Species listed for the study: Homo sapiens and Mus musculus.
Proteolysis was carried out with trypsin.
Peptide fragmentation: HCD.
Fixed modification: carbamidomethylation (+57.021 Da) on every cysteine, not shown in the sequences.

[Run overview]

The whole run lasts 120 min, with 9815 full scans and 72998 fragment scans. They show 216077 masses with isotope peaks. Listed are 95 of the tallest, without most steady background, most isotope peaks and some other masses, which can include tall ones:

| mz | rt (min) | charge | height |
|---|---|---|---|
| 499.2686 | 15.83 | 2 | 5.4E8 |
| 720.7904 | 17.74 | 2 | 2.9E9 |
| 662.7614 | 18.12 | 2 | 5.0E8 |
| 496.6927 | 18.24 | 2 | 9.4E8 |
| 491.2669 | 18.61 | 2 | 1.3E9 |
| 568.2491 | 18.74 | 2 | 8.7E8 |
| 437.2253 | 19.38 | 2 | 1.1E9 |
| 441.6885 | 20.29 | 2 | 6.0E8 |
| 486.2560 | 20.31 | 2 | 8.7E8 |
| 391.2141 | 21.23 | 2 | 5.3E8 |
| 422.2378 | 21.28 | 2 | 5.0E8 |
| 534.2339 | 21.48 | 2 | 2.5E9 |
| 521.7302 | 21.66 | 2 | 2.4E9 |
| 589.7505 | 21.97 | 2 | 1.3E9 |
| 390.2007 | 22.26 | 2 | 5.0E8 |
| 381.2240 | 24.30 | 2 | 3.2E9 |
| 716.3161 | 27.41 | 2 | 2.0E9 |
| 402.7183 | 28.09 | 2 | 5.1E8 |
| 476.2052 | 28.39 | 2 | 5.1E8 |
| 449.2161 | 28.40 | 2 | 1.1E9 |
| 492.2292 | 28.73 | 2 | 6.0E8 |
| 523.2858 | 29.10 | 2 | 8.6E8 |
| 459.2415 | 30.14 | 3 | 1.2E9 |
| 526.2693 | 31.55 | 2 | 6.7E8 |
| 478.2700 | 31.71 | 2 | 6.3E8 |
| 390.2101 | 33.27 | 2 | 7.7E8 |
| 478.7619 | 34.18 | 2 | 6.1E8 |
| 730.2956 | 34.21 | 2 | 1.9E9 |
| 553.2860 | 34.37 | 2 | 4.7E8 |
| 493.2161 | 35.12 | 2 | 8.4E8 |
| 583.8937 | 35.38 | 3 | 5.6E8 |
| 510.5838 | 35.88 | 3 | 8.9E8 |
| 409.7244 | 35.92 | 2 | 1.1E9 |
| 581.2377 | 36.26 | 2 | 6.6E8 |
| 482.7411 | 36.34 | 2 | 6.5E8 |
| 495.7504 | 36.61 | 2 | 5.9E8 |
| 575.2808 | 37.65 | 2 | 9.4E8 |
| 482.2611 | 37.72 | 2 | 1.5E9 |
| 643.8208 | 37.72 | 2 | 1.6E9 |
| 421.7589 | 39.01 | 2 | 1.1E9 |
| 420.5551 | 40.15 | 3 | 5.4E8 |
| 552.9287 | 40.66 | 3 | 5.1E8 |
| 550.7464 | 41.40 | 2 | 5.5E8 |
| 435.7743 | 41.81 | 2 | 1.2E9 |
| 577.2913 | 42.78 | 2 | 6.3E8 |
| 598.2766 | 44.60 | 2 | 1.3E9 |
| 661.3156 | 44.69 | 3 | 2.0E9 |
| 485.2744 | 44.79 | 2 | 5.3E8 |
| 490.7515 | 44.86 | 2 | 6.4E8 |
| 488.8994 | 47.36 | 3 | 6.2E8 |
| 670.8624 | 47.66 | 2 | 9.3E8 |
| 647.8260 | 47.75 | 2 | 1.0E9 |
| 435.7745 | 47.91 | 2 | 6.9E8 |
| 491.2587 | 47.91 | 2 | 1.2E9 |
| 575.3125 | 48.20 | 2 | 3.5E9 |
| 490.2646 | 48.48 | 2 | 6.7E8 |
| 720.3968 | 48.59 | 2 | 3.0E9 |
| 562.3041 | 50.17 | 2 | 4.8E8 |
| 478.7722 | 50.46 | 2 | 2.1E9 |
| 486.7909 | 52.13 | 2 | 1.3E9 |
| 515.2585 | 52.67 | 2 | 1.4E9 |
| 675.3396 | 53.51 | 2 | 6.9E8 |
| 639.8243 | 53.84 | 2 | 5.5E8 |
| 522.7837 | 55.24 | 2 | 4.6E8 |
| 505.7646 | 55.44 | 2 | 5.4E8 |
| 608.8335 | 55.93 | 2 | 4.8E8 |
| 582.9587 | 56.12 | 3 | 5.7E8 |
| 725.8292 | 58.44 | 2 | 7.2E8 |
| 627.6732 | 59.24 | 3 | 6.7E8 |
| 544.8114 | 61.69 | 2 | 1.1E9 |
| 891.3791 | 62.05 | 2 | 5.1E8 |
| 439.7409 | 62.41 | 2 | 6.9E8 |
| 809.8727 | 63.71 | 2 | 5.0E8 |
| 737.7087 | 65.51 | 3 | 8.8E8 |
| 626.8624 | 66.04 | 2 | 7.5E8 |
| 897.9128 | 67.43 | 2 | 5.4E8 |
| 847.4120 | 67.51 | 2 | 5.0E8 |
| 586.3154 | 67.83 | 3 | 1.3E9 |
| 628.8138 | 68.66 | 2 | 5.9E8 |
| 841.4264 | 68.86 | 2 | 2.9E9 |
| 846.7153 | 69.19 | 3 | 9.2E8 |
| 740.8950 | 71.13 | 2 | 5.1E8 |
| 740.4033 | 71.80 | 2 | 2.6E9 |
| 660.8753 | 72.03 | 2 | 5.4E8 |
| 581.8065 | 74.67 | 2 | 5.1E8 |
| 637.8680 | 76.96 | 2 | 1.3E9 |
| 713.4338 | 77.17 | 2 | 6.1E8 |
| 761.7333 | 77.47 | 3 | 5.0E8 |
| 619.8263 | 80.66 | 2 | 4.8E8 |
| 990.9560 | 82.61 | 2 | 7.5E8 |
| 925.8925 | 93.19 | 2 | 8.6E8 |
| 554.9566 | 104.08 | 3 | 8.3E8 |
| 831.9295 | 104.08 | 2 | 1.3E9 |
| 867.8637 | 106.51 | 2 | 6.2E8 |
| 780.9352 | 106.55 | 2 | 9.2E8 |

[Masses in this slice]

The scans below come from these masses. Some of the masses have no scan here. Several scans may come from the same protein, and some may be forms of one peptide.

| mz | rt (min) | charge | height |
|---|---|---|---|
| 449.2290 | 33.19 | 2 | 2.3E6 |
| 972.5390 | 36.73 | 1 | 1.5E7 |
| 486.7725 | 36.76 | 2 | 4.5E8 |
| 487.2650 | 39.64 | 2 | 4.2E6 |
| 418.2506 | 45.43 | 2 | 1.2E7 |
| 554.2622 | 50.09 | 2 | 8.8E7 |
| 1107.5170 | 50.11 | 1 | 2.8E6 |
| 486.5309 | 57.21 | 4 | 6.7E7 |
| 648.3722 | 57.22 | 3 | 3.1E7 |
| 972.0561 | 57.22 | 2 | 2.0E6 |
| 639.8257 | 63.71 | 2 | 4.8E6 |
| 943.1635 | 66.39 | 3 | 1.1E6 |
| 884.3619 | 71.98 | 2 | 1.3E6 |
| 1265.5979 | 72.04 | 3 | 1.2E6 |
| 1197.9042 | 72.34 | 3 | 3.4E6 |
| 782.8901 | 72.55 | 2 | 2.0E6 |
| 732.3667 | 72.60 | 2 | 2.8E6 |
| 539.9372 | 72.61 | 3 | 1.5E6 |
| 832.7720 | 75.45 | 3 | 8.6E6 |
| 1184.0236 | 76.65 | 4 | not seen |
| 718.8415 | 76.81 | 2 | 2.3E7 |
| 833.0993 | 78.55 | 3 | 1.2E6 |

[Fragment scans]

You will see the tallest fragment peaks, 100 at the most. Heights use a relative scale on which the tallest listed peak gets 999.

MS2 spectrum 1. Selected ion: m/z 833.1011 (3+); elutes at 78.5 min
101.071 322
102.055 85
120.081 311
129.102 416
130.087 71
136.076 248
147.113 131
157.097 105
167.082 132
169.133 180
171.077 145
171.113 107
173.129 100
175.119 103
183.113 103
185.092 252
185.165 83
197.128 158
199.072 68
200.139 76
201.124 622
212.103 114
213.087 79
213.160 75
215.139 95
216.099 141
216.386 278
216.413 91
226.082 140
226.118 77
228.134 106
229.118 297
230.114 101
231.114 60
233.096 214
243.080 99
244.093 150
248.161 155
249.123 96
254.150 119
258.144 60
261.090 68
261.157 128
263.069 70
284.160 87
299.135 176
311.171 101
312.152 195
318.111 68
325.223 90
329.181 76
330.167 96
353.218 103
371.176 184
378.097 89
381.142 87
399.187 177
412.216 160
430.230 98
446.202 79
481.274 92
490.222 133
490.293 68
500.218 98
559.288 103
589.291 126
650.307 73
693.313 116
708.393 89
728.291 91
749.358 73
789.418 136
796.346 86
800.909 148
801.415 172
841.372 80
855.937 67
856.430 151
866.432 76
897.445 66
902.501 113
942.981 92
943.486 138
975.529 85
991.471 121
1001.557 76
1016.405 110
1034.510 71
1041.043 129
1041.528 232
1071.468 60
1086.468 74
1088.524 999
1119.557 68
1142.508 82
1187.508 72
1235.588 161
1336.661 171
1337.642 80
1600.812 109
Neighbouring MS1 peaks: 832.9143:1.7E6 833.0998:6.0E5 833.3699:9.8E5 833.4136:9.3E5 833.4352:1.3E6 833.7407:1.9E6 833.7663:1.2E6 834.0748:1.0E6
Interpreted peaks:
  201.124 a2
  129.102 y1-H2O
  101.071 Q immonium
  120.081 F immonium
  229.118 b2
  312.152 b3-H2O
  399.187 b4-H2O
  801.415 b15²⁺ iso1
  248.161 y2
  856.430 y15-NH3²⁺
  800.909 b15²⁺
  943.486 y17²⁺ iso1
  147.113 y1
  1041.043 y19²⁺
  254.150 internal-PVG
  1600.812 b15
  353.218 internal-PVGV
  330.167 b3
  942.981 y17²⁺
  481.274 internal-PVGVQ
  284.160 internal-SPV
  102.055 E immonium
  1034.510 y9
  130.087 y1-NH3
  855.937 y15-H2O²⁺
  897.445 y8
Candidate: N[Deamidated]LTSPVGVQPILNEHTFCAGLTK
Certainty: favoured
Other possibilities: NLTSPVGVQPILNEHTFCAGLTK isolated at M+1 - outside chance
Deamidation and a 13C precursor both add about 1 Da.
Protein: Haptoglobin (Hp, Q61646, Mus musculus)

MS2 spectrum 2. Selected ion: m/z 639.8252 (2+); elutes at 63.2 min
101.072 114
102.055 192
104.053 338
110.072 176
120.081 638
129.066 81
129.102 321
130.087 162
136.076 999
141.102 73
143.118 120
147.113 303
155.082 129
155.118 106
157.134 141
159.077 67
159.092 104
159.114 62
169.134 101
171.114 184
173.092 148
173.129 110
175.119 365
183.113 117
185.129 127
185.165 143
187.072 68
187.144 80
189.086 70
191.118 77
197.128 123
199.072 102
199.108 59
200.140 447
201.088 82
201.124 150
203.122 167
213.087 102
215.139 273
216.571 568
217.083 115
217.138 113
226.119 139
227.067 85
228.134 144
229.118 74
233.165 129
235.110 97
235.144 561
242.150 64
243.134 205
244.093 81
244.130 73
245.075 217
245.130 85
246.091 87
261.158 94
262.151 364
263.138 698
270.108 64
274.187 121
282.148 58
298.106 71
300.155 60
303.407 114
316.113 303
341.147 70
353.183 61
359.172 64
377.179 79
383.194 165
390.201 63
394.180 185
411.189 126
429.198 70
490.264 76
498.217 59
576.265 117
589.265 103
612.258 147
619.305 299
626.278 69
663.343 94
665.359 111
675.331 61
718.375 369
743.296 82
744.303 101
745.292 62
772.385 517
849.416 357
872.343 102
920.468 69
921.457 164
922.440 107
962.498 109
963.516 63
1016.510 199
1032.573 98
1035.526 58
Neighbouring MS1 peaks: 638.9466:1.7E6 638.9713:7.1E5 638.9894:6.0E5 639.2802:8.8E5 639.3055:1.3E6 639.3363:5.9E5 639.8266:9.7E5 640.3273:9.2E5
Interpreted peaks:
  136.076 Y immonium
  263.138 b2
  235.144 a2
  772.385 y7
  104.053 M immonium
  129.102 y1-H2O
  147.113 y1
  1016.510 y9
  394.180 b3
  383.194 internal-PVAD
  130.087 y1-NH3
  576.265 y5
  101.072 Q immonium
  245.130 b2-H2O
  244.130 y2-H2O
  626.278 internal-PVADQD
  390.201 y3
  675.331 y6
Candidate: YVMLPVADQDK
Certainty: secure
Protein: Haptoglobin (Hp, Q61646, Mus musculus)
Likely also present: EDALMVELDSR/2 at m/z 639.31, with y1 175.119, b2 245.075, y2 262.151, b3 316.113, y3 377.179, b4 429.198, y4 490.264, y5 619.305, y6 718.375, y7 849.416, y8 962.498

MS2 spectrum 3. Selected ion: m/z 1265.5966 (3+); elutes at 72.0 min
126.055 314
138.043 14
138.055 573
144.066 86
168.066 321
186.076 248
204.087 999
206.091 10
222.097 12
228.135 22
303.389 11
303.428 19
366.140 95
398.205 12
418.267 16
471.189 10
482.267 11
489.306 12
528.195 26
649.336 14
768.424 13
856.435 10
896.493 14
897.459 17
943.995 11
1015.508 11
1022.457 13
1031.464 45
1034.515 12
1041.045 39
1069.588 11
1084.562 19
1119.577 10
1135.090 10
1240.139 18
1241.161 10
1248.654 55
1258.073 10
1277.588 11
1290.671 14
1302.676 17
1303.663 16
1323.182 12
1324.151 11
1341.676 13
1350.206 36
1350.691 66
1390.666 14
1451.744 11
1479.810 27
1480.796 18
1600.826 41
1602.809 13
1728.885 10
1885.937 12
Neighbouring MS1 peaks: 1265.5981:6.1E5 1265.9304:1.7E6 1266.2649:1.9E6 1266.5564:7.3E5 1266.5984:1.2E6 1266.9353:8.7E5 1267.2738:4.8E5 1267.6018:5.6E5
Interpreted peaks:
  204.087 HexNAc oxonium
  138.055 HexNAc fragment oxonium
  168.066 HexNAc-2H2O oxonium
  186.076 HexNAc-H2O oxonium
  366.140 HexHexNAc oxonium
  144.066 HexNAc fragment oxonium
  1248.654 Y0²⁺
  1600.826 y14
  1041.045 y19²⁺
  1350.206 Y1²⁺
  528.195 Hex2HexNAc oxonium
  228.135 b2
  1084.562 y20²⁺
  897.459 y8
  418.267 y4
  1390.666 y12
  649.336 y6
  896.493 b9
  768.424 b8
  489.306 y5
  1034.515 y9
  398.205 b4-H2O
  1451.744 Y2²⁺
  1277.588 y11
  1728.885 y15
  1135.090 y21²⁺
  856.435 y15-NH3²⁺
Candidate: N[Glycan:HexNAc4Hex3]LTSPVGVQPILNEHTFCAGLTK
Certainty: probable
Protein: Haptoglobin (Hp, Q61646, Mus musculus)

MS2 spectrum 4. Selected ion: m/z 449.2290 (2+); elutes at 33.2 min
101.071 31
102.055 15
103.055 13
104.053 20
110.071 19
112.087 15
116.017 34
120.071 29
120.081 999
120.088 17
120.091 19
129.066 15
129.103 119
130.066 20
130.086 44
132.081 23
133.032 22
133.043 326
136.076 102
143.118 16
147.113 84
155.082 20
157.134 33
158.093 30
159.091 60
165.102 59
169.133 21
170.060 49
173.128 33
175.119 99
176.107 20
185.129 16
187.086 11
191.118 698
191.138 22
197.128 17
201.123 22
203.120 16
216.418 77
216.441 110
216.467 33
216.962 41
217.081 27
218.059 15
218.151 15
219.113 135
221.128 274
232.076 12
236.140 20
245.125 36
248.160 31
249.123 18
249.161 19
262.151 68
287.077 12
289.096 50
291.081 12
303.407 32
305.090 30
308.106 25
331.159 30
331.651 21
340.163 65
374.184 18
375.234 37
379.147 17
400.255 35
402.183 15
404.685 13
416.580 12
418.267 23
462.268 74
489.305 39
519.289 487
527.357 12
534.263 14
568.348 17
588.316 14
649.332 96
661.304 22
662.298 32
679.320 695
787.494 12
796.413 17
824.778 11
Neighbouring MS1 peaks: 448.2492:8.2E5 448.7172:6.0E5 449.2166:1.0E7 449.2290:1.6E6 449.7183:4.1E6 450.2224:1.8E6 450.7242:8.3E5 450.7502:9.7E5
Interpreted peaks:
  120.081 F immonium
  133.043 C(cam) immonium
  221.128 a2
  129.103 y1-H2O
  649.332 y6
  147.113 y1
  289.096 internal-CAG
  130.086 y1-NH3
  489.305 y5
  400.255 y4-H2O
  248.160 y2
  418.267 y4
  201.123 y4-NH3²⁺
  249.123 b2
  379.147 internal-FCA
  402.183 internal-CAGL
Candidate: TFCAGLTK
Certainty: probable
Protein: Haptoglobin (Hp, Q61646, Mus musculus)

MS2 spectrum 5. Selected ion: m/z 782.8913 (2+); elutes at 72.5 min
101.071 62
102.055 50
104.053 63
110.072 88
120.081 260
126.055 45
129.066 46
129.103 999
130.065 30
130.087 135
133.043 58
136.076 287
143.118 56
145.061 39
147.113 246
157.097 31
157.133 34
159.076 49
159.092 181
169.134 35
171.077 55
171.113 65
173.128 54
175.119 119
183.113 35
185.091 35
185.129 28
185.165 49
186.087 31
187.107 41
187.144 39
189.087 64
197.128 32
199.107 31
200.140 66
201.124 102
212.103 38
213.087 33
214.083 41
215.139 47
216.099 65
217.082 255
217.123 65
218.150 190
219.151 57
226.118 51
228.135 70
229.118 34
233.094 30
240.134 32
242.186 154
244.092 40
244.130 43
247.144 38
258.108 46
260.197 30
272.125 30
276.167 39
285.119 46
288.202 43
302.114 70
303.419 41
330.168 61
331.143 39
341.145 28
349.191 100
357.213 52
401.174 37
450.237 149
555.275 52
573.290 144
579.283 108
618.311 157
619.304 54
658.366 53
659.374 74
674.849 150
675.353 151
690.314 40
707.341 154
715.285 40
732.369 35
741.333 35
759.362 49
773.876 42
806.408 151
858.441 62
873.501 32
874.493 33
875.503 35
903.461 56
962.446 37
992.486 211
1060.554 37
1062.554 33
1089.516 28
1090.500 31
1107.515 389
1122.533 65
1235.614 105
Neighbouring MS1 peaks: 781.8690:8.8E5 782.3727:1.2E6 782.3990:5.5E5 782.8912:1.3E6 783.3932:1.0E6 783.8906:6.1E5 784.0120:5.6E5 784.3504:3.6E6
Interpreted peaks:
  129.103 y1-H2O
  1107.515 y9
  217.082 b2
  147.113 y1
  992.486 y8
  218.150 y2
  159.092 W immonium
  618.311 y10²⁺
  707.341 y6
  242.186 internal-LK
  806.408 y7
  675.353 y11²⁺ iso1
  674.849 y11²⁺
  450.237 y4
  573.290 b5
  130.087 y1-NH3
  579.283 y5
  1235.614 y10
  201.124 y2-NH3
  349.191 y3
  302.114 internal-DW
  228.135 internal-VQ
  200.140 y2-H2O
  189.087 a2
  104.053 M immonium
  101.071 Q immonium
  858.441 b7
  330.168 b3
  357.213 internal-DLK
  555.275 b5-H2O
  102.055 E immonium
  759.362 b6
  258.108 internal-QE
  244.130 internal-KD
  773.876 p-H2O²⁺
  690.314 y6-NH3
  732.369 y12²⁺
  229.118 internal-DL
  1090.500 y9-NH3
  233.094 internal-TM
  1089.516 y9-H2O
Candidate: TDLKDWVQETMAK
Certainty: secure
Protein: Haptoglobin (Hp, Q61646, Mus musculus)

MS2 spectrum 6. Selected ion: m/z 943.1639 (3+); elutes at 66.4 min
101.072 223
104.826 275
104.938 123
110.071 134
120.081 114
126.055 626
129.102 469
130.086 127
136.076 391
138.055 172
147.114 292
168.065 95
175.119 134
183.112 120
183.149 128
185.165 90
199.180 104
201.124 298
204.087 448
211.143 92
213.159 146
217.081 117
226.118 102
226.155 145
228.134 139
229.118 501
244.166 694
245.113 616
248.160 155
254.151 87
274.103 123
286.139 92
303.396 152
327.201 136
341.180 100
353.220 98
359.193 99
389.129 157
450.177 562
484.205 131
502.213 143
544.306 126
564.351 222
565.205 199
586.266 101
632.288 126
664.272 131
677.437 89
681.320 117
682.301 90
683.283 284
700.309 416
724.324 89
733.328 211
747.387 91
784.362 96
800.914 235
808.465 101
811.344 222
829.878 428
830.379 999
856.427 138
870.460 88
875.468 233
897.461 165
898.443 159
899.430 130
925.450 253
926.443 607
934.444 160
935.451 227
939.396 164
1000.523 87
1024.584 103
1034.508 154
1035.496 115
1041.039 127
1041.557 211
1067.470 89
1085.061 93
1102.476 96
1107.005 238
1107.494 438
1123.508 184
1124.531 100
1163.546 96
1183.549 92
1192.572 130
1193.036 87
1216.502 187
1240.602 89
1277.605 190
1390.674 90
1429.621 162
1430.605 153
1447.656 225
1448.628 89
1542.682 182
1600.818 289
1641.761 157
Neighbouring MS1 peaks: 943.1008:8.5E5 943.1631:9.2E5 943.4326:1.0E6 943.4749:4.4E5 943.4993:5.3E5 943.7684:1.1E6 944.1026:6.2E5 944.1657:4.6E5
Interpreted peaks: none made
Candidate: not identified

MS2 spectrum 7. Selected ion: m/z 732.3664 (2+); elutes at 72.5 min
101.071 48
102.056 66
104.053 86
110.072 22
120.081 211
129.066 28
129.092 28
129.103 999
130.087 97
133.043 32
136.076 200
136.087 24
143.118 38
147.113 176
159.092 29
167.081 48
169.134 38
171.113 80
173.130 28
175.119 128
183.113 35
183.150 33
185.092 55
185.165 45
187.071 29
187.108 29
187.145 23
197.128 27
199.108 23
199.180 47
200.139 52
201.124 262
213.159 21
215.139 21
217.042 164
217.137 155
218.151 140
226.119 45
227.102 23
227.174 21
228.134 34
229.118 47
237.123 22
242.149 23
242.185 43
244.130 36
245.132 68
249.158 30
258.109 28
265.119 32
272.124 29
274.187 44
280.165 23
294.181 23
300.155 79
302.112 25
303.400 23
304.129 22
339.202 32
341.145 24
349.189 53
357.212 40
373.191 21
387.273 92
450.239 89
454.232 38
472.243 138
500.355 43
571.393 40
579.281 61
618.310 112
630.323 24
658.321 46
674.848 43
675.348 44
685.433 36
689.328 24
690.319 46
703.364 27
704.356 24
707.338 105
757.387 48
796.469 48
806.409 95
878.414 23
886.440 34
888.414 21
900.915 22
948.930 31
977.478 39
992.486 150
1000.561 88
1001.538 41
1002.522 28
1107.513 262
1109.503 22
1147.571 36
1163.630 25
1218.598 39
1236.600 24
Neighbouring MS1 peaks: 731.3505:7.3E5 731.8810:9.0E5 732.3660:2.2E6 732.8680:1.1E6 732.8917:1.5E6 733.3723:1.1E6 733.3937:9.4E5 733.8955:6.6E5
Relative to scan 5, this peptide measures about 101.05 Da lighter. The peaks in common include scan 5's y4, y5, y6, y7, y8, y9, y10²⁺ and y11²⁺. Moved by the same mass: that scan's b3 to 229.118 (b2 here), b5 to 472.243 (b4 here), b6 to 658.321 (b5 here), b7 to 757.387 (b6 here).
Interpreted peaks:
  129.103 y1-H2O
  1107.513 y9
  201.124 a2
  147.113 y1
  992.486 y8
  218.151 y2
  472.243 b4
  618.310 y10²⁺
  707.338 y6
  130.087 y1-NH3
  806.409 y7
  450.239 y4
  104.053 M immonium
  102.056 E immonium
  579.281 y5
  349.189 y3
  200.139 y2-H2O
  101.071 Q immonium
  757.387 b6
  229.118 b2
  690.319 y6-NH3
  658.321 b5
  675.348 y11²⁺ iso1
  674.848 y11²⁺
  357.212 b3
  1218.598 y10-NH3
  454.232 b4-H2O
  339.202 b3-H2O
  159.092 W immonium
  630.323 a5
  689.328 y6-H2O
Candidate: DLKDWVQETMAK
Certainty: secure
Protein: Haptoglobin (Hp, Q61646, Mus musculus)

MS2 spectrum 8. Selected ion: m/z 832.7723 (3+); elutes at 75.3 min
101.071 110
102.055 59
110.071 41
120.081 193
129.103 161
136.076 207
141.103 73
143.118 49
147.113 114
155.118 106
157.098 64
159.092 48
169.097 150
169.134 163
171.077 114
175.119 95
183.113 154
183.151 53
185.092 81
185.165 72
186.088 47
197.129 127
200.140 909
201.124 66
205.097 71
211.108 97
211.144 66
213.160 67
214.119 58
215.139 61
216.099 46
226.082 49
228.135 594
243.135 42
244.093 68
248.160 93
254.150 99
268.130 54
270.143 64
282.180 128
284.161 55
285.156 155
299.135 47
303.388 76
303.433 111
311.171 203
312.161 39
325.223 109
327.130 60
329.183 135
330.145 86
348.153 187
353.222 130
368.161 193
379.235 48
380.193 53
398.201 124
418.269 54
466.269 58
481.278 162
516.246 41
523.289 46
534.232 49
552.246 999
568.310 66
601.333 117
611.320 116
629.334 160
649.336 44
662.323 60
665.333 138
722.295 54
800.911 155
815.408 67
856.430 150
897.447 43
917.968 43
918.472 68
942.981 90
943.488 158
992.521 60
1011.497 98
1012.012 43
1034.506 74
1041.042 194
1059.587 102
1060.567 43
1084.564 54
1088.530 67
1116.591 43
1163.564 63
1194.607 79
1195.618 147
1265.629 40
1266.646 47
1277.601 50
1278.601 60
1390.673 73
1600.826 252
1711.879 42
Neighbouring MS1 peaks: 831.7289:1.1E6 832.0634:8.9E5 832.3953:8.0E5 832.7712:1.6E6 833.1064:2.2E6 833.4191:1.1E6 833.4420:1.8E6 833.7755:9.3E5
Relative to scan 4, this peptide measures about 1598.85 Da heavier. The peaks in common include scan 4's y1, y2, y4 and y6.
Interpreted peaks:
  200.140 a2
  228.135 b2
  1600.826 y14
  311.171 b3-H2O
  1041.042 y19²⁺
  120.081 F immonium
  481.278 internal-PVGVQ
  129.103 y1-H2O
  943.488 y17²⁺ iso1
  800.911 y14²⁺
  285.156 internal-GVQ
  856.430 y15-NH3²⁺
  329.183 b3
  353.222 internal-PVGV
  398.201 b4-H2O
  147.113 y1
  101.071 Q immonium
  254.150 internal-PVG
  211.108 b2-NH3
  248.160 y2
  942.981 y17²⁺
  1034.506 y9
  1390.673 y12
  201.124 y4-NH3²⁺
  1163.564 y10
  1278.601 y11 iso1
  992.521 y18²⁺
  102.055 E immonium
  284.161 internal-SPV
  418.269 y4
  1084.564 y20²⁺
  1277.601 y11
  649.336 y6
  897.447 y8
  1711.879 y15-NH3
  110.071 H immonium
  312.161 b3-NH3
Candidate: NLTSPVGVQPILNEHTFCAGLTK
Certainty: secure
Protein: Haptoglobin (Hp, Q61646, Mus musculus)

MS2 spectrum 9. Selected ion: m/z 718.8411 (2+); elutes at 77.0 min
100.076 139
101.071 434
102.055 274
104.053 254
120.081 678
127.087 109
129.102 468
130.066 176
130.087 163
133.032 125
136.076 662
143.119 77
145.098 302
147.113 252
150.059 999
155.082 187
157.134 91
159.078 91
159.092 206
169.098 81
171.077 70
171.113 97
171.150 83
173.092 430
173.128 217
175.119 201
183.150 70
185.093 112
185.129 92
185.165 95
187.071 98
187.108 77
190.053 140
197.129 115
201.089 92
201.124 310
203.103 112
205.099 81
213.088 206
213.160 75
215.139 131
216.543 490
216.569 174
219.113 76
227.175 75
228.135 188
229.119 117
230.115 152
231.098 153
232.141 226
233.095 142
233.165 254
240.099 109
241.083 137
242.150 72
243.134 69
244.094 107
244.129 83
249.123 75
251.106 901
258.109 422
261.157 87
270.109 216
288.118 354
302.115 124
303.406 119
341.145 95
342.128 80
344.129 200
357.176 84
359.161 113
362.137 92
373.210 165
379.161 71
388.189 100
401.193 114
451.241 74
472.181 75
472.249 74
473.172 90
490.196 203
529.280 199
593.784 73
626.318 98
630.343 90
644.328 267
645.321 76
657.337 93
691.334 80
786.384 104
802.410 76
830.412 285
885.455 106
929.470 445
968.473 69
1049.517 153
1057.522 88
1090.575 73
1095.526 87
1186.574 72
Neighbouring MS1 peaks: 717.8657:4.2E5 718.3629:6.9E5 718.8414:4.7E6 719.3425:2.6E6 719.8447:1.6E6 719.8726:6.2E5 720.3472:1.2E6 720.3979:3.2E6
Interpreted peaks:
  150.059 y1
  251.106 y2
  929.470 b8
  101.071 Q immonium
  173.092 b2
  288.118 b3
  145.098 a2
  830.412 b7
  102.055 E immonium
  644.328 b6
  104.053 M immonium
  270.109 b3-H2O
  159.092 W immonium
  490.196 y4-H2O
  529.280 internal-KDWV
  155.082 b2-H2O
  233.095 y2-H2O
  626.318 b6-H2O
  362.137 y3-H2O
  1057.522 b9
  357.176 internal-VQE
  802.410 a7
  593.784 b10²⁺
  1186.574 b10
Candidate: ATDLKDWVQETM
Certainty: secure
Protein: Haptoglobin (Hp, Q61646, Mus musculus)

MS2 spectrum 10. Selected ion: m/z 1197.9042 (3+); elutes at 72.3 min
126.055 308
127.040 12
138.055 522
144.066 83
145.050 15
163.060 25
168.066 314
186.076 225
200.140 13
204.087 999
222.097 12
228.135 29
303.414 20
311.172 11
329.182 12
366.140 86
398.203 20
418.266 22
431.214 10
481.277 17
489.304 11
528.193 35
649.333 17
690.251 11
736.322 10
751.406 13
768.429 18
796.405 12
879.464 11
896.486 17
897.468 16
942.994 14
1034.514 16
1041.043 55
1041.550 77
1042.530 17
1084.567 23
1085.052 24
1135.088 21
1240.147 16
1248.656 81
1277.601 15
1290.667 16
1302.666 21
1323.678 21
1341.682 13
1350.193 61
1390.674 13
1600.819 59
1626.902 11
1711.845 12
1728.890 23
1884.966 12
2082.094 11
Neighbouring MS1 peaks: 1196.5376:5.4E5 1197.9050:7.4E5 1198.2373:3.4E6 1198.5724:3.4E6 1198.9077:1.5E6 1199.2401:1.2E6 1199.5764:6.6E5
Interpreted peaks:
  204.087 HexNAc oxonium
  138.055 HexNAc fragment oxonium
  168.066 HexNAc-2H2O oxonium
  186.076 HexNAc-H2O oxonium
  366.140 HexHexNAc oxonium
  144.066 HexNAc fragment oxonium
  1248.656 Y0²⁺
  1041.550 y19²⁺ iso1
  1350.193 Y1²⁺
  1600.819 y14
  1041.043 y19²⁺
  528.193 Hex2HexNAc oxonium
  228.135 b2
  1084.567 y20²⁺
  1728.890 y15
  418.266 y4
  1135.088 y21²⁺
  398.203 b4-H2O
  768.429 b8
  481.277 internal-PVGVQ
  649.333 y6
  896.486 b9
  1034.514 y9
  1277.601 y11
  942.994 y17²⁺
  751.406 b8-NH3
  200.140 a2
  1390.674 y12
  1711.845 y15-NH3
  329.182 b3
  1884.966 y17
  796.405 y7
  489.304 y5
  311.172 b3-H2O
  879.464 b9-NH3
Candidate: N[Glycan:HexNAc3Hex3]LTSPVGVQPILNEHTFCAGLTK
Certainty: probable
Protein: Haptoglobin (Hp, Q61646, Mus musculus)

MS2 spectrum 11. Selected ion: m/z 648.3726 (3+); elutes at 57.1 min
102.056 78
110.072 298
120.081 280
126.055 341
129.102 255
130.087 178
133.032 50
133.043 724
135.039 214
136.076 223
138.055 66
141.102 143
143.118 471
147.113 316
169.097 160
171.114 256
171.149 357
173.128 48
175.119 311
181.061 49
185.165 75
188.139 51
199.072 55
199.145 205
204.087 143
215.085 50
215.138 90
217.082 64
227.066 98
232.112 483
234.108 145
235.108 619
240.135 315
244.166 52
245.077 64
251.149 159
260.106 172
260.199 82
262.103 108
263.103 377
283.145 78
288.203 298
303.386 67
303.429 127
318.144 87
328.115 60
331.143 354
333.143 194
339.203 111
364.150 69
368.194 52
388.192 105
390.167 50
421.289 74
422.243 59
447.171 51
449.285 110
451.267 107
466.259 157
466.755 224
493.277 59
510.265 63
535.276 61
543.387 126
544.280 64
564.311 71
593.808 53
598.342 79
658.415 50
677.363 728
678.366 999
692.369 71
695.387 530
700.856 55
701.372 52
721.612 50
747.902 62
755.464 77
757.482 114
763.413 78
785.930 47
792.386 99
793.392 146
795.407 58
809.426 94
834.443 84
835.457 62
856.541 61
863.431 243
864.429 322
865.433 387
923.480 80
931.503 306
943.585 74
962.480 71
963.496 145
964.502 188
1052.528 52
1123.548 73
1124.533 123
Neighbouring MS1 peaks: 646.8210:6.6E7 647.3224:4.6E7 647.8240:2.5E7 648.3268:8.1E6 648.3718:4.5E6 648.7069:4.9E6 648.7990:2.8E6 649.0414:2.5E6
Interpreted peaks:
  171.149 a2
  147.113 y1
  110.072 H immonium
  129.102 y1-H2O
  199.145 b2
  130.087 y1-NH3
  543.387 y5
  757.482 y7
  449.285 b4
  260.199 y2
  421.289 a4
  943.585 y9
  544.280 b8²⁺
  747.902 y12²⁺
  856.541 y8
  535.276 b8-H2O²⁺
  700.856 b11²⁺
  593.808 b9²⁺
  658.415 y6
  785.930 b13²⁺
Candidate: VVLHPN[HexNAc]HSVVDIGLIK
Certainty: outside chance
Protein: Haptoglobin (Hp, Q61646, Mus musculus), if the peptide is right

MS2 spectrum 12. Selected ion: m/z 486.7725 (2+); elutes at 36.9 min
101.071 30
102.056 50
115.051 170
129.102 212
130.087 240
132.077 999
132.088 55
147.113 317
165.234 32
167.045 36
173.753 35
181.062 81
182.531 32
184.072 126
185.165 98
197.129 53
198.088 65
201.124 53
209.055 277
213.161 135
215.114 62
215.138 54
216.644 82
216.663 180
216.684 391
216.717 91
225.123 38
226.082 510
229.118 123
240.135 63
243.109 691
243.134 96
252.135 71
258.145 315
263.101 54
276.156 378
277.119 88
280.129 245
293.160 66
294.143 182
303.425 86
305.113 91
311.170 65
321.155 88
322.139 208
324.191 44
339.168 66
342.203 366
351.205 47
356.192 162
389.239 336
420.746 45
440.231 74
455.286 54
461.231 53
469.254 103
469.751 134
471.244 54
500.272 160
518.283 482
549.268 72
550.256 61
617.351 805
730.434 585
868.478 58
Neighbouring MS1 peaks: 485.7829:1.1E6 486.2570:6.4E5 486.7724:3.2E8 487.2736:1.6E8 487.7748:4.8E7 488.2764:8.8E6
Interpreted peaks:
  617.351 y5
  243.109 b2
  730.434 y6
  226.082 b2-NH3
  518.283 y4
  276.156 y2
  342.203 internal-LVE
  389.239 y3
  147.113 y1
  258.145 y2-H2O
  130.087 y1-NH3
  129.102 y1-H2O
  356.192 b3
  500.272 y4-H2O
  213.161 internal-LV
  229.118 internal-VE
  185.165 internal-LV-CO
  243.134 internal-EI
  339.168 b3-NH3
  215.114 a2
  471.244 internal-VEIE
  455.286 internal-LVEI
  215.138 internal-EI-CO
  201.124 internal-VE-CO
  102.056 E immonium
  420.746 y7-H2O²⁺
  324.191 internal-LVE-H2O
  225.123 internal-EI-H2O
  101.071 Q immonium
Candidate: NQLVEIEK
Certainty: secure
Protein: Haptoglobin (Hp, Q61646, Mus musculus)

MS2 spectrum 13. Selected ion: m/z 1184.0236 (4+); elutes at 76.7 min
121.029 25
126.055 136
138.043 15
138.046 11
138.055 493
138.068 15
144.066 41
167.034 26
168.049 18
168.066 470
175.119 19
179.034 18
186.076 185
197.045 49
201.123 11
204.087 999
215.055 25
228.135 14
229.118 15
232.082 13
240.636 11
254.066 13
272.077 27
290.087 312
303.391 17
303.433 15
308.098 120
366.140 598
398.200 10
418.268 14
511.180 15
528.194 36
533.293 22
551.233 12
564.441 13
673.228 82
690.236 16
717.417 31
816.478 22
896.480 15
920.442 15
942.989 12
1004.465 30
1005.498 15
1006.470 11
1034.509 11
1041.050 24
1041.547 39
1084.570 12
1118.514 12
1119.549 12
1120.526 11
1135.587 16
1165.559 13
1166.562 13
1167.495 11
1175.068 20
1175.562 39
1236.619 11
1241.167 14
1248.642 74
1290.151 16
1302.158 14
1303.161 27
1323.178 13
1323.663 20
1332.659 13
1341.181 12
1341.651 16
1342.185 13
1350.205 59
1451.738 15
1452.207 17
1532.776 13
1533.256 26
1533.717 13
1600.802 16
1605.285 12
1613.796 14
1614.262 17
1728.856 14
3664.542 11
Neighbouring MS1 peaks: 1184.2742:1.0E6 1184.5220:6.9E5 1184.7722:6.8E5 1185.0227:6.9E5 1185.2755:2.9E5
Interpreted peaks:
  204.087 HexNAc oxonium
  366.140 HexHexNAc oxonium
  138.055 HexNAc fragment oxonium
  168.066 HexNAc-2H2O oxonium
  290.087 NeuGc-H2O oxonium
  186.076 HexNAc-H2O oxonium
  308.098 NeuGc oxonium
  1248.642 Y0²⁺
  1350.205 Y1²⁺
  144.066 HexNAc fragment oxonium
  1041.547 y19²⁺ iso1
  528.194 Hex2HexNAc oxonium
  1041.050 y19²⁺
  1600.802 y14
  1451.738 Y2²⁺
  896.480 b9
  1613.796 Y4²⁺
  228.135 b2
  418.268 y4
  1728.856 y15
  1532.776 Y3²⁺
  1084.570 y20²⁺
  942.989 y17²⁺
  201.123 y4-NH3²⁺
  1034.509 y9
  398.200 b4-H2O
Candidate: N[Glycan:HexNAc4Hex5NeuGc2]LTSPVGVQPILNEHTFCAGLTK
Certainty: probable
Protein: Haptoglobin (Hp, Q61646, Mus musculus)

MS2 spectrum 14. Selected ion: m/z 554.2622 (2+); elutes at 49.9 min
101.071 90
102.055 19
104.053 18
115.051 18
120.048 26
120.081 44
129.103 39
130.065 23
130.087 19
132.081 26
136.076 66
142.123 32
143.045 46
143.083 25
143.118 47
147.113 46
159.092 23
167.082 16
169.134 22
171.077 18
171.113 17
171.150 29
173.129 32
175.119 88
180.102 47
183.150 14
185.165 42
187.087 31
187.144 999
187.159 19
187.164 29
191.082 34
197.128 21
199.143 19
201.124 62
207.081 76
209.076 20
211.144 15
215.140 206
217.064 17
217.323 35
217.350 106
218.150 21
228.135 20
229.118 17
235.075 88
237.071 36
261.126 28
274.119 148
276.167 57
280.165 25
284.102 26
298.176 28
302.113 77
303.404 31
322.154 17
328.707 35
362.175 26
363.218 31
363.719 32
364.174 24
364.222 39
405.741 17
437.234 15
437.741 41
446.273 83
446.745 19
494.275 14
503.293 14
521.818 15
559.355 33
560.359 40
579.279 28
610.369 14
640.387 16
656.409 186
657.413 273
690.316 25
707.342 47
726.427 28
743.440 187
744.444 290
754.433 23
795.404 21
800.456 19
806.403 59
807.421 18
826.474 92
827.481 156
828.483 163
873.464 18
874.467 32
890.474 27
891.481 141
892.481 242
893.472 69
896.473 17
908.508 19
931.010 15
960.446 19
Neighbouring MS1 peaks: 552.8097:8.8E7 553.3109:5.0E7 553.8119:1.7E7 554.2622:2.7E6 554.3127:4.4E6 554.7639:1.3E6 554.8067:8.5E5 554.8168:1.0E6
Compared with scan 7, the neutral mass is about 356.21 Da lighter. Recurring here: scan 7's y1, y2, y5, y6 and y7. Shifted by that mass: that scan's b5 to 302.113 (b2 here).
Interpreted peaks:
  274.119 a2
  101.071 Q immonium
  302.113 b2
  201.124 y2-NH3
  806.403 y7
  707.342 y6
  147.113 y1
  129.103 y1-H2O
  579.279 y5
  284.102 b2-H2O
  690.316 y6-NH3
  159.092 W immonium
  218.150 y2
  130.087 y1-NH3
  102.055 E immonium
  104.053 M immonium
Candidate: DWVQETMAK
Certainty: probable
Protein: Haptoglobin (Hp, Q61646, Mus musculus)
Likely also present: TLM[Oxidation]SPLGITR/2 at m/z 552.81, with y1 175.119, b2 215.140, y2 276.167, b3 362.175, y4 446.273, y5 559.355, y6 656.409, y7 743.440, y8 890.474

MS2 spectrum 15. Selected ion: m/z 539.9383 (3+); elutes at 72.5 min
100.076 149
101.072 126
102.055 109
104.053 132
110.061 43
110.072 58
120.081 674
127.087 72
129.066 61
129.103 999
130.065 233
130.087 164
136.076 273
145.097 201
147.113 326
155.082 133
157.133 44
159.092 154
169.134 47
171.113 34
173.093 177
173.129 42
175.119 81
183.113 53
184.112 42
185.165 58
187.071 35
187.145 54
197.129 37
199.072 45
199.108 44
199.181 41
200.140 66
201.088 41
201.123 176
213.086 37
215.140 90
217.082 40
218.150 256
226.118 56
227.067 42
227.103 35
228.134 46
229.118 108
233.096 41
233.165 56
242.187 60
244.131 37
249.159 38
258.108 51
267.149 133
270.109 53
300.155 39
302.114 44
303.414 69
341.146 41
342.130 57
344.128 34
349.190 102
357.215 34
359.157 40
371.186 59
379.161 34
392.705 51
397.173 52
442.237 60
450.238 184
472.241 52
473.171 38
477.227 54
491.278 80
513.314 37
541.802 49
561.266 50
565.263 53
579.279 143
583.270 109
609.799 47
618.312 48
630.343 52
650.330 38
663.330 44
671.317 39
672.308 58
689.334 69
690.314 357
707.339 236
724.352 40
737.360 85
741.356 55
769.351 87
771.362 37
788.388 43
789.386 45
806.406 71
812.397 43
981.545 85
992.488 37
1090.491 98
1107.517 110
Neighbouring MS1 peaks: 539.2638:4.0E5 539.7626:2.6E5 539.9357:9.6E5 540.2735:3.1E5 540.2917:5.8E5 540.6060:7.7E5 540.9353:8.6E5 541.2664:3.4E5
Relative to scan 5, the neutral mass is about 53.03 Da heavier. Recurring here: scan 5's y3, y4, y5, y6, y7, y8, y9 and y10²⁺. Moved by the same mass: scan 5's b2 to 270.109 (b3 here), b6 to 812.397 (b7 here).
Interpreted peaks:
  129.103 y1-H2O
  690.314 y6-NH3
  147.113 y1
  218.150 y2
  707.339 y6
  145.097 a2
  450.238 y4
  173.093 b2
  201.123 y2-NH3
  130.087 y1-NH3
  159.092 W immonium
  579.279 y5
  155.082 b2-H2O
  104.053 M immonium
  101.072 Q immonium
  1107.517 y9
  102.055 E immonium
  349.190 y3
  1090.491 y9-NH3
  806.406 y7
  689.334 y6-H2O
  200.140 y2-H2O
  270.109 b3
  561.266 y5-H2O
  618.312 y10²⁺
  609.799 y10-NH3²⁺
  789.386 y7-NH3
  812.397 b7
  341.146 internal-QET-H2O
  359.157 internal-QET
  992.488 y8
  357.215 internal-LKD
Candidate: ATD[Dehydrated]LKDWVQETMAK
Certainty: favoured
Other possibilities: AT[Dehydrated]DLKDWVQETMAK - outside chance
Too few site-determining ions to place the modification firmly.
Protein: Haptoglobin (Hp, Q61646, Mus musculus)

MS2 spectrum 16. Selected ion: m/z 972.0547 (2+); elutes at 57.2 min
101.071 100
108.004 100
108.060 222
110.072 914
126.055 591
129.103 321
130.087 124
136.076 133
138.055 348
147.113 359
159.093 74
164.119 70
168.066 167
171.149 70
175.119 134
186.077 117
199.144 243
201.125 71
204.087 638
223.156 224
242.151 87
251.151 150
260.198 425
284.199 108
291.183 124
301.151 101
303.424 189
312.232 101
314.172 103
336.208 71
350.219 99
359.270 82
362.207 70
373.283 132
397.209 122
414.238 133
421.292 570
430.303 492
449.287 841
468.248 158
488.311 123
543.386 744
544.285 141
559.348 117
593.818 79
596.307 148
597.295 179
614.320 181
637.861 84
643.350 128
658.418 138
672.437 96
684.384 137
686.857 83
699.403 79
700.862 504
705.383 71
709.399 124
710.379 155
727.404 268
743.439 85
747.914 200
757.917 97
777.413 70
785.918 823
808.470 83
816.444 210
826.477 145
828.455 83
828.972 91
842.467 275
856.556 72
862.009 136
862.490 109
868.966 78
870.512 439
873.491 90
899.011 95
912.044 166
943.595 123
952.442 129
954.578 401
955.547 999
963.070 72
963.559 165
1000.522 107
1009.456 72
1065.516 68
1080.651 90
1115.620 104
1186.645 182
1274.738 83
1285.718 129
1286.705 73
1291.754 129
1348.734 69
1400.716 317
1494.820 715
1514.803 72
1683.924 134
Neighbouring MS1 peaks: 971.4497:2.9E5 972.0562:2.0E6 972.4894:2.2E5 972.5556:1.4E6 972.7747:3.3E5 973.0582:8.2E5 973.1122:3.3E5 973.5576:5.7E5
Interpreted peaks:
  110.072 H immonium
  449.287 b4
  785.918 b13²⁺
  543.386 y5
  1494.820 y12
  421.292 a4
  700.862 b11²⁺
  430.303 y4
  260.198 y2
  147.113 y1
  129.103 y1-H2O
  1400.716 b11
  842.467 b14²⁺
  199.144 b2
  223.156 internal-LH-CO
  816.444 y13²⁺
  747.914 y12²⁺
  251.151 internal-LH
  544.285 b8²⁺
  658.418 y6
  1683.924 b14
  373.283 y3
  643.350 b10²⁺
  130.087 y1-NH3
  943.595 y9
  284.199 internal-IGL
  1000.522 b7
  314.172 internal-VVD
  312.232 b3
  350.219 internal-VLH
  899.011 b15²⁺
  1080.651 y10
  593.818 b9²⁺
  856.556 y8
  171.149 a2
  777.413 b13-NH3²⁺
Candidate: VVLHPN[HexNAc]HSVVDIGLIK
Certainty: probable
Protein: Haptoglobin (Hp, Q61646, Mus musculus)

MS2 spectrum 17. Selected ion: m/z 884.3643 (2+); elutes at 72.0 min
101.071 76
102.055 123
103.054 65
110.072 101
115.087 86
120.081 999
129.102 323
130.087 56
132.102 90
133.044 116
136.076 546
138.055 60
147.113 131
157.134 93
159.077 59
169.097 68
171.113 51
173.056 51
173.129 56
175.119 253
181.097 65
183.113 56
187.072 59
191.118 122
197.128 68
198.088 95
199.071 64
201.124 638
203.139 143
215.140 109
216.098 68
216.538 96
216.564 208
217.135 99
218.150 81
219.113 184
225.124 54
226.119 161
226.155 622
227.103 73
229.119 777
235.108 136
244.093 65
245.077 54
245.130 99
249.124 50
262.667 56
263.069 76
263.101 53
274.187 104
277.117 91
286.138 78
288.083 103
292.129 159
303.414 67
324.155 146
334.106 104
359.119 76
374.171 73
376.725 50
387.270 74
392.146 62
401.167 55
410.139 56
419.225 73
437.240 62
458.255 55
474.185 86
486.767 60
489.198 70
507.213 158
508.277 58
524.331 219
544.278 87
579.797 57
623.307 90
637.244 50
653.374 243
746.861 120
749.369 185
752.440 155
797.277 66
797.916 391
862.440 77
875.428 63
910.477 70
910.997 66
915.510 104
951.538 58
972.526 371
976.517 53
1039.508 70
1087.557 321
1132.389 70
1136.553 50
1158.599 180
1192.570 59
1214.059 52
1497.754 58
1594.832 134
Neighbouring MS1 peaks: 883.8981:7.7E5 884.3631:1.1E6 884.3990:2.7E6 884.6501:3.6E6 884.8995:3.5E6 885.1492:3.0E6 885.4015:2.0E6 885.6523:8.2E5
Interpreted peaks:
  120.081 F immonium
  136.076 Y immonium
  292.129 b2
  203.139 y2
  102.055 E immonium
  133.044 C(cam) immonium
  132.102 y1
  101.071 Q immonium
  1132.389 b9
  797.277 b6
  508.277 y5
  637.244 b5
Candidate: YQEDTCYGDAGSAFAI
Certainty: probable
Protein: Haptoglobin (Hp, Q61646, Mus musculus)

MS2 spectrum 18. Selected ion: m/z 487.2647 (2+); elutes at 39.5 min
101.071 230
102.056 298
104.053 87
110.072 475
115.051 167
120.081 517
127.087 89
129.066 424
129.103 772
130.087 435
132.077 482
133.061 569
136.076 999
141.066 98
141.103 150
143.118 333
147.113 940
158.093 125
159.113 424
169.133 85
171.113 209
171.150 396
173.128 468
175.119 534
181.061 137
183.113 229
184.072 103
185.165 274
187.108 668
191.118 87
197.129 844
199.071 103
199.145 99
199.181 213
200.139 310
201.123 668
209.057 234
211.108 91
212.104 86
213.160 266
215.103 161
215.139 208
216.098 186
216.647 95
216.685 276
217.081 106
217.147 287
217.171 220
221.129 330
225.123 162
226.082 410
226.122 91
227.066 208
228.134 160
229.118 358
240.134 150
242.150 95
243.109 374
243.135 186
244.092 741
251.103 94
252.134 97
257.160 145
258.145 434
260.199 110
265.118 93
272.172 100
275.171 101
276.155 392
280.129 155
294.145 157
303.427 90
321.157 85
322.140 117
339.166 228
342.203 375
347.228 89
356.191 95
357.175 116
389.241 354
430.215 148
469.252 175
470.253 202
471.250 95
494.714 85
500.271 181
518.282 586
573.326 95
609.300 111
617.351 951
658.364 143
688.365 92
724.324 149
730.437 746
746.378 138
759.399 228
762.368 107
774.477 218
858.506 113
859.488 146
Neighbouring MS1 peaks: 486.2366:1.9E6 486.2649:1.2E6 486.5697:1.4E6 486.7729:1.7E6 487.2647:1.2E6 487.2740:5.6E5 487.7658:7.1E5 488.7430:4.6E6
Compared with scan 12, this peptide measures about 0.98 Da heavier. Recurring here: scan 12's y1, y2, y3, y4, y5 and y6. Shifted by that mass: that scan's b2 to 244.092, b3 to 357.175.
Interpreted peaks:
  617.351 y5
  147.113 y1
  129.103 y1-H2O
  730.437 y6
  244.092 b2
  518.282 y4
  130.087 y1-NH3
  258.145 y2-H2O
  226.082 b2-H2O
  276.155 y2
  342.203 internal-LVE
  389.241 y3
  102.056 E immonium
  101.071 Q immonium
  339.166 b3-H2O
  227.066 b2-NH3
  216.098 a2
  500.271 y4-H2O
  357.175 b3
  858.506 y7
Candidate: N[Deamidated]QLVEIEK
Certainty: probable
Other possibilities: NQ[Deamidated]LVEIEK - outside chance
Too few site-determining ions to place the modification firmly.
Protein: Haptoglobin (Hp, Q61646, Mus musculus)

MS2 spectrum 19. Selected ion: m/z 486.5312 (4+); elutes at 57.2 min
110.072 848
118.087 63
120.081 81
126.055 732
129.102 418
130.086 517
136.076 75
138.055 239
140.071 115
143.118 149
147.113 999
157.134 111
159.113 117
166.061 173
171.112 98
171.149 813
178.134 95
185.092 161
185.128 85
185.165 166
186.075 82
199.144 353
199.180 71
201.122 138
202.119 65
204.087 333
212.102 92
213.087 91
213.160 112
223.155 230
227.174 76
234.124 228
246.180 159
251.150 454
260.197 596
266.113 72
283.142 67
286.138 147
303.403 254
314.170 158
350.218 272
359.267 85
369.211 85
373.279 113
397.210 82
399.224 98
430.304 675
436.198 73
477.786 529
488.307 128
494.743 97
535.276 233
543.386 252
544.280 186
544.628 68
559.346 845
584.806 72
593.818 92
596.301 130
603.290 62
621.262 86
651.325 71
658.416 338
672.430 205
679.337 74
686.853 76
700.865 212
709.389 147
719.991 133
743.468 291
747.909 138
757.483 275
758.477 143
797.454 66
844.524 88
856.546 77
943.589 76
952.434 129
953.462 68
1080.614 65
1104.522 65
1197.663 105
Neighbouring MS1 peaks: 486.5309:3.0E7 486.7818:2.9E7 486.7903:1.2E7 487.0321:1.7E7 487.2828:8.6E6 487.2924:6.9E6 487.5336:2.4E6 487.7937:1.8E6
Same neutral mass as scan 16, in a different charge state and at about the same time. The peaks in common include that scan's y2, y3, y4, y5, y6, y8, y9 and y12²⁺.
Interpreted peaks:
  147.113 y1
  110.072 H immonium
  171.149 a2
  430.304 y4
  260.197 y2
  130.086 y1-NH3
  251.150 internal-LH
  129.102 y1-H2O
  199.144 b2
  658.416 y6
  757.483 y7
  350.218 internal-VLH
  543.386 y5
  535.276 b8-H2O²⁺
  223.155 internal-LH-CO
  700.865 b11²⁺
  544.280 b8²⁺
  185.165 internal-VL-CO
  314.170 internal-VVD
  143.118 internal-IG-CO
  286.138 internal-DIG
  747.909 y12²⁺
  373.279 y3
  213.160 internal-VL
  171.112 internal-IG
  399.224 internal-DIGL
  593.818 b9²⁺
  856.546 y8
  943.589 y9
  227.174 internal-LI
  584.806 b9-H2O²⁺
  199.180 internal-LI-CO
  544.628 y13³⁺
Candidate: VVLHPN[HexNAc]HSVVDIGLIK
Certainty: uncertain
Other possibilities: VVLHPNHS[HexNAc]VVDIGLIK - outside chance
Too few site-determining ions to place the modification firmly.
Protein: Haptoglobin (Hp, Q61646, Mus musculus)

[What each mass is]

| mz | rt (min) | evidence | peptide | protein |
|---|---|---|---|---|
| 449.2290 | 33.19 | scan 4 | TFCAGLTK | Hp |
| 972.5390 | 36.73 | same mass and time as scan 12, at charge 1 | NQLVEIEK | Hp |
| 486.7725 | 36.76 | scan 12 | NQLVEIEK | Hp |
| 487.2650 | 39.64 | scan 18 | N[Deamidated]QLVEIEK (site uncertain) | Hp |
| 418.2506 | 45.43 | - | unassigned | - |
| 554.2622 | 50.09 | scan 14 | DWVQETMAK | Hp |
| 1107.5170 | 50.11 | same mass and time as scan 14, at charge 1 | DWVQETMAK | Hp |
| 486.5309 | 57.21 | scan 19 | VVLHPN[HexNAc]HSVVDIGLIK (site uncertain) | Hp |
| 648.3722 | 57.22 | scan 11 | VVLHPN[HexNAc]HSVVDIGLIK (only a guess) | Hp, if the peptide is right |
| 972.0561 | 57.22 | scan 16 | VVLHPN[HexNAc]HSVVDIGLIK | Hp |
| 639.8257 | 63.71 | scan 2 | YVMLPVADQDK | Hp |
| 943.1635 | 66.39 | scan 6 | unassigned | - |
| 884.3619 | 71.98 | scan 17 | YQEDTCYGDAGSAFAI | Hp |
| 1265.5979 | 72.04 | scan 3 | N[Glycan:HexNAc4Hex3]LTSPVGVQPILNEHTFCAGLTK | Hp |
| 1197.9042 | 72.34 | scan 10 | N[Glycan:HexNAc3Hex3]LTSPVGVQPILNEHTFCAGLTK | Hp |
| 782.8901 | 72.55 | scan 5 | TDLKDWVQETMAK | Hp |
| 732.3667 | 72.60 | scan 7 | DLKDWVQETMAK | Hp |
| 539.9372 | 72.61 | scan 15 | ATD[Dehydrated]LKDWVQETMAK (site uncertain) | Hp |
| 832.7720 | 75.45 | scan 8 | NLTSPVGVQPILNEHTFCAGLTK | Hp |
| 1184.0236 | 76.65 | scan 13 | N[Glycan:HexNAc4Hex5NeuGc2]LTSPVGVQPILNEHTFCAGLTK | Hp |
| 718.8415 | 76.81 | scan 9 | ATDLKDWVQETM | Hp |
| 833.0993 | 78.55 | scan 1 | N[Deamidated]LTSPVGVQPILNEHTFCAGLTK (uncertain) | Hp |

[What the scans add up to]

- Scans 1, 2, 3, 4, 5, 7, 8, 9, 10, 12, 13, 14, 15, 16, 17, 18 and 19: 11 peptides of Haptoglobin (Hp, Q61646, Mus musculus). These scans cover residues 169-192, 239-249, 264-302 and 333-346 of its 347 residues. Scan 11 may belong here too.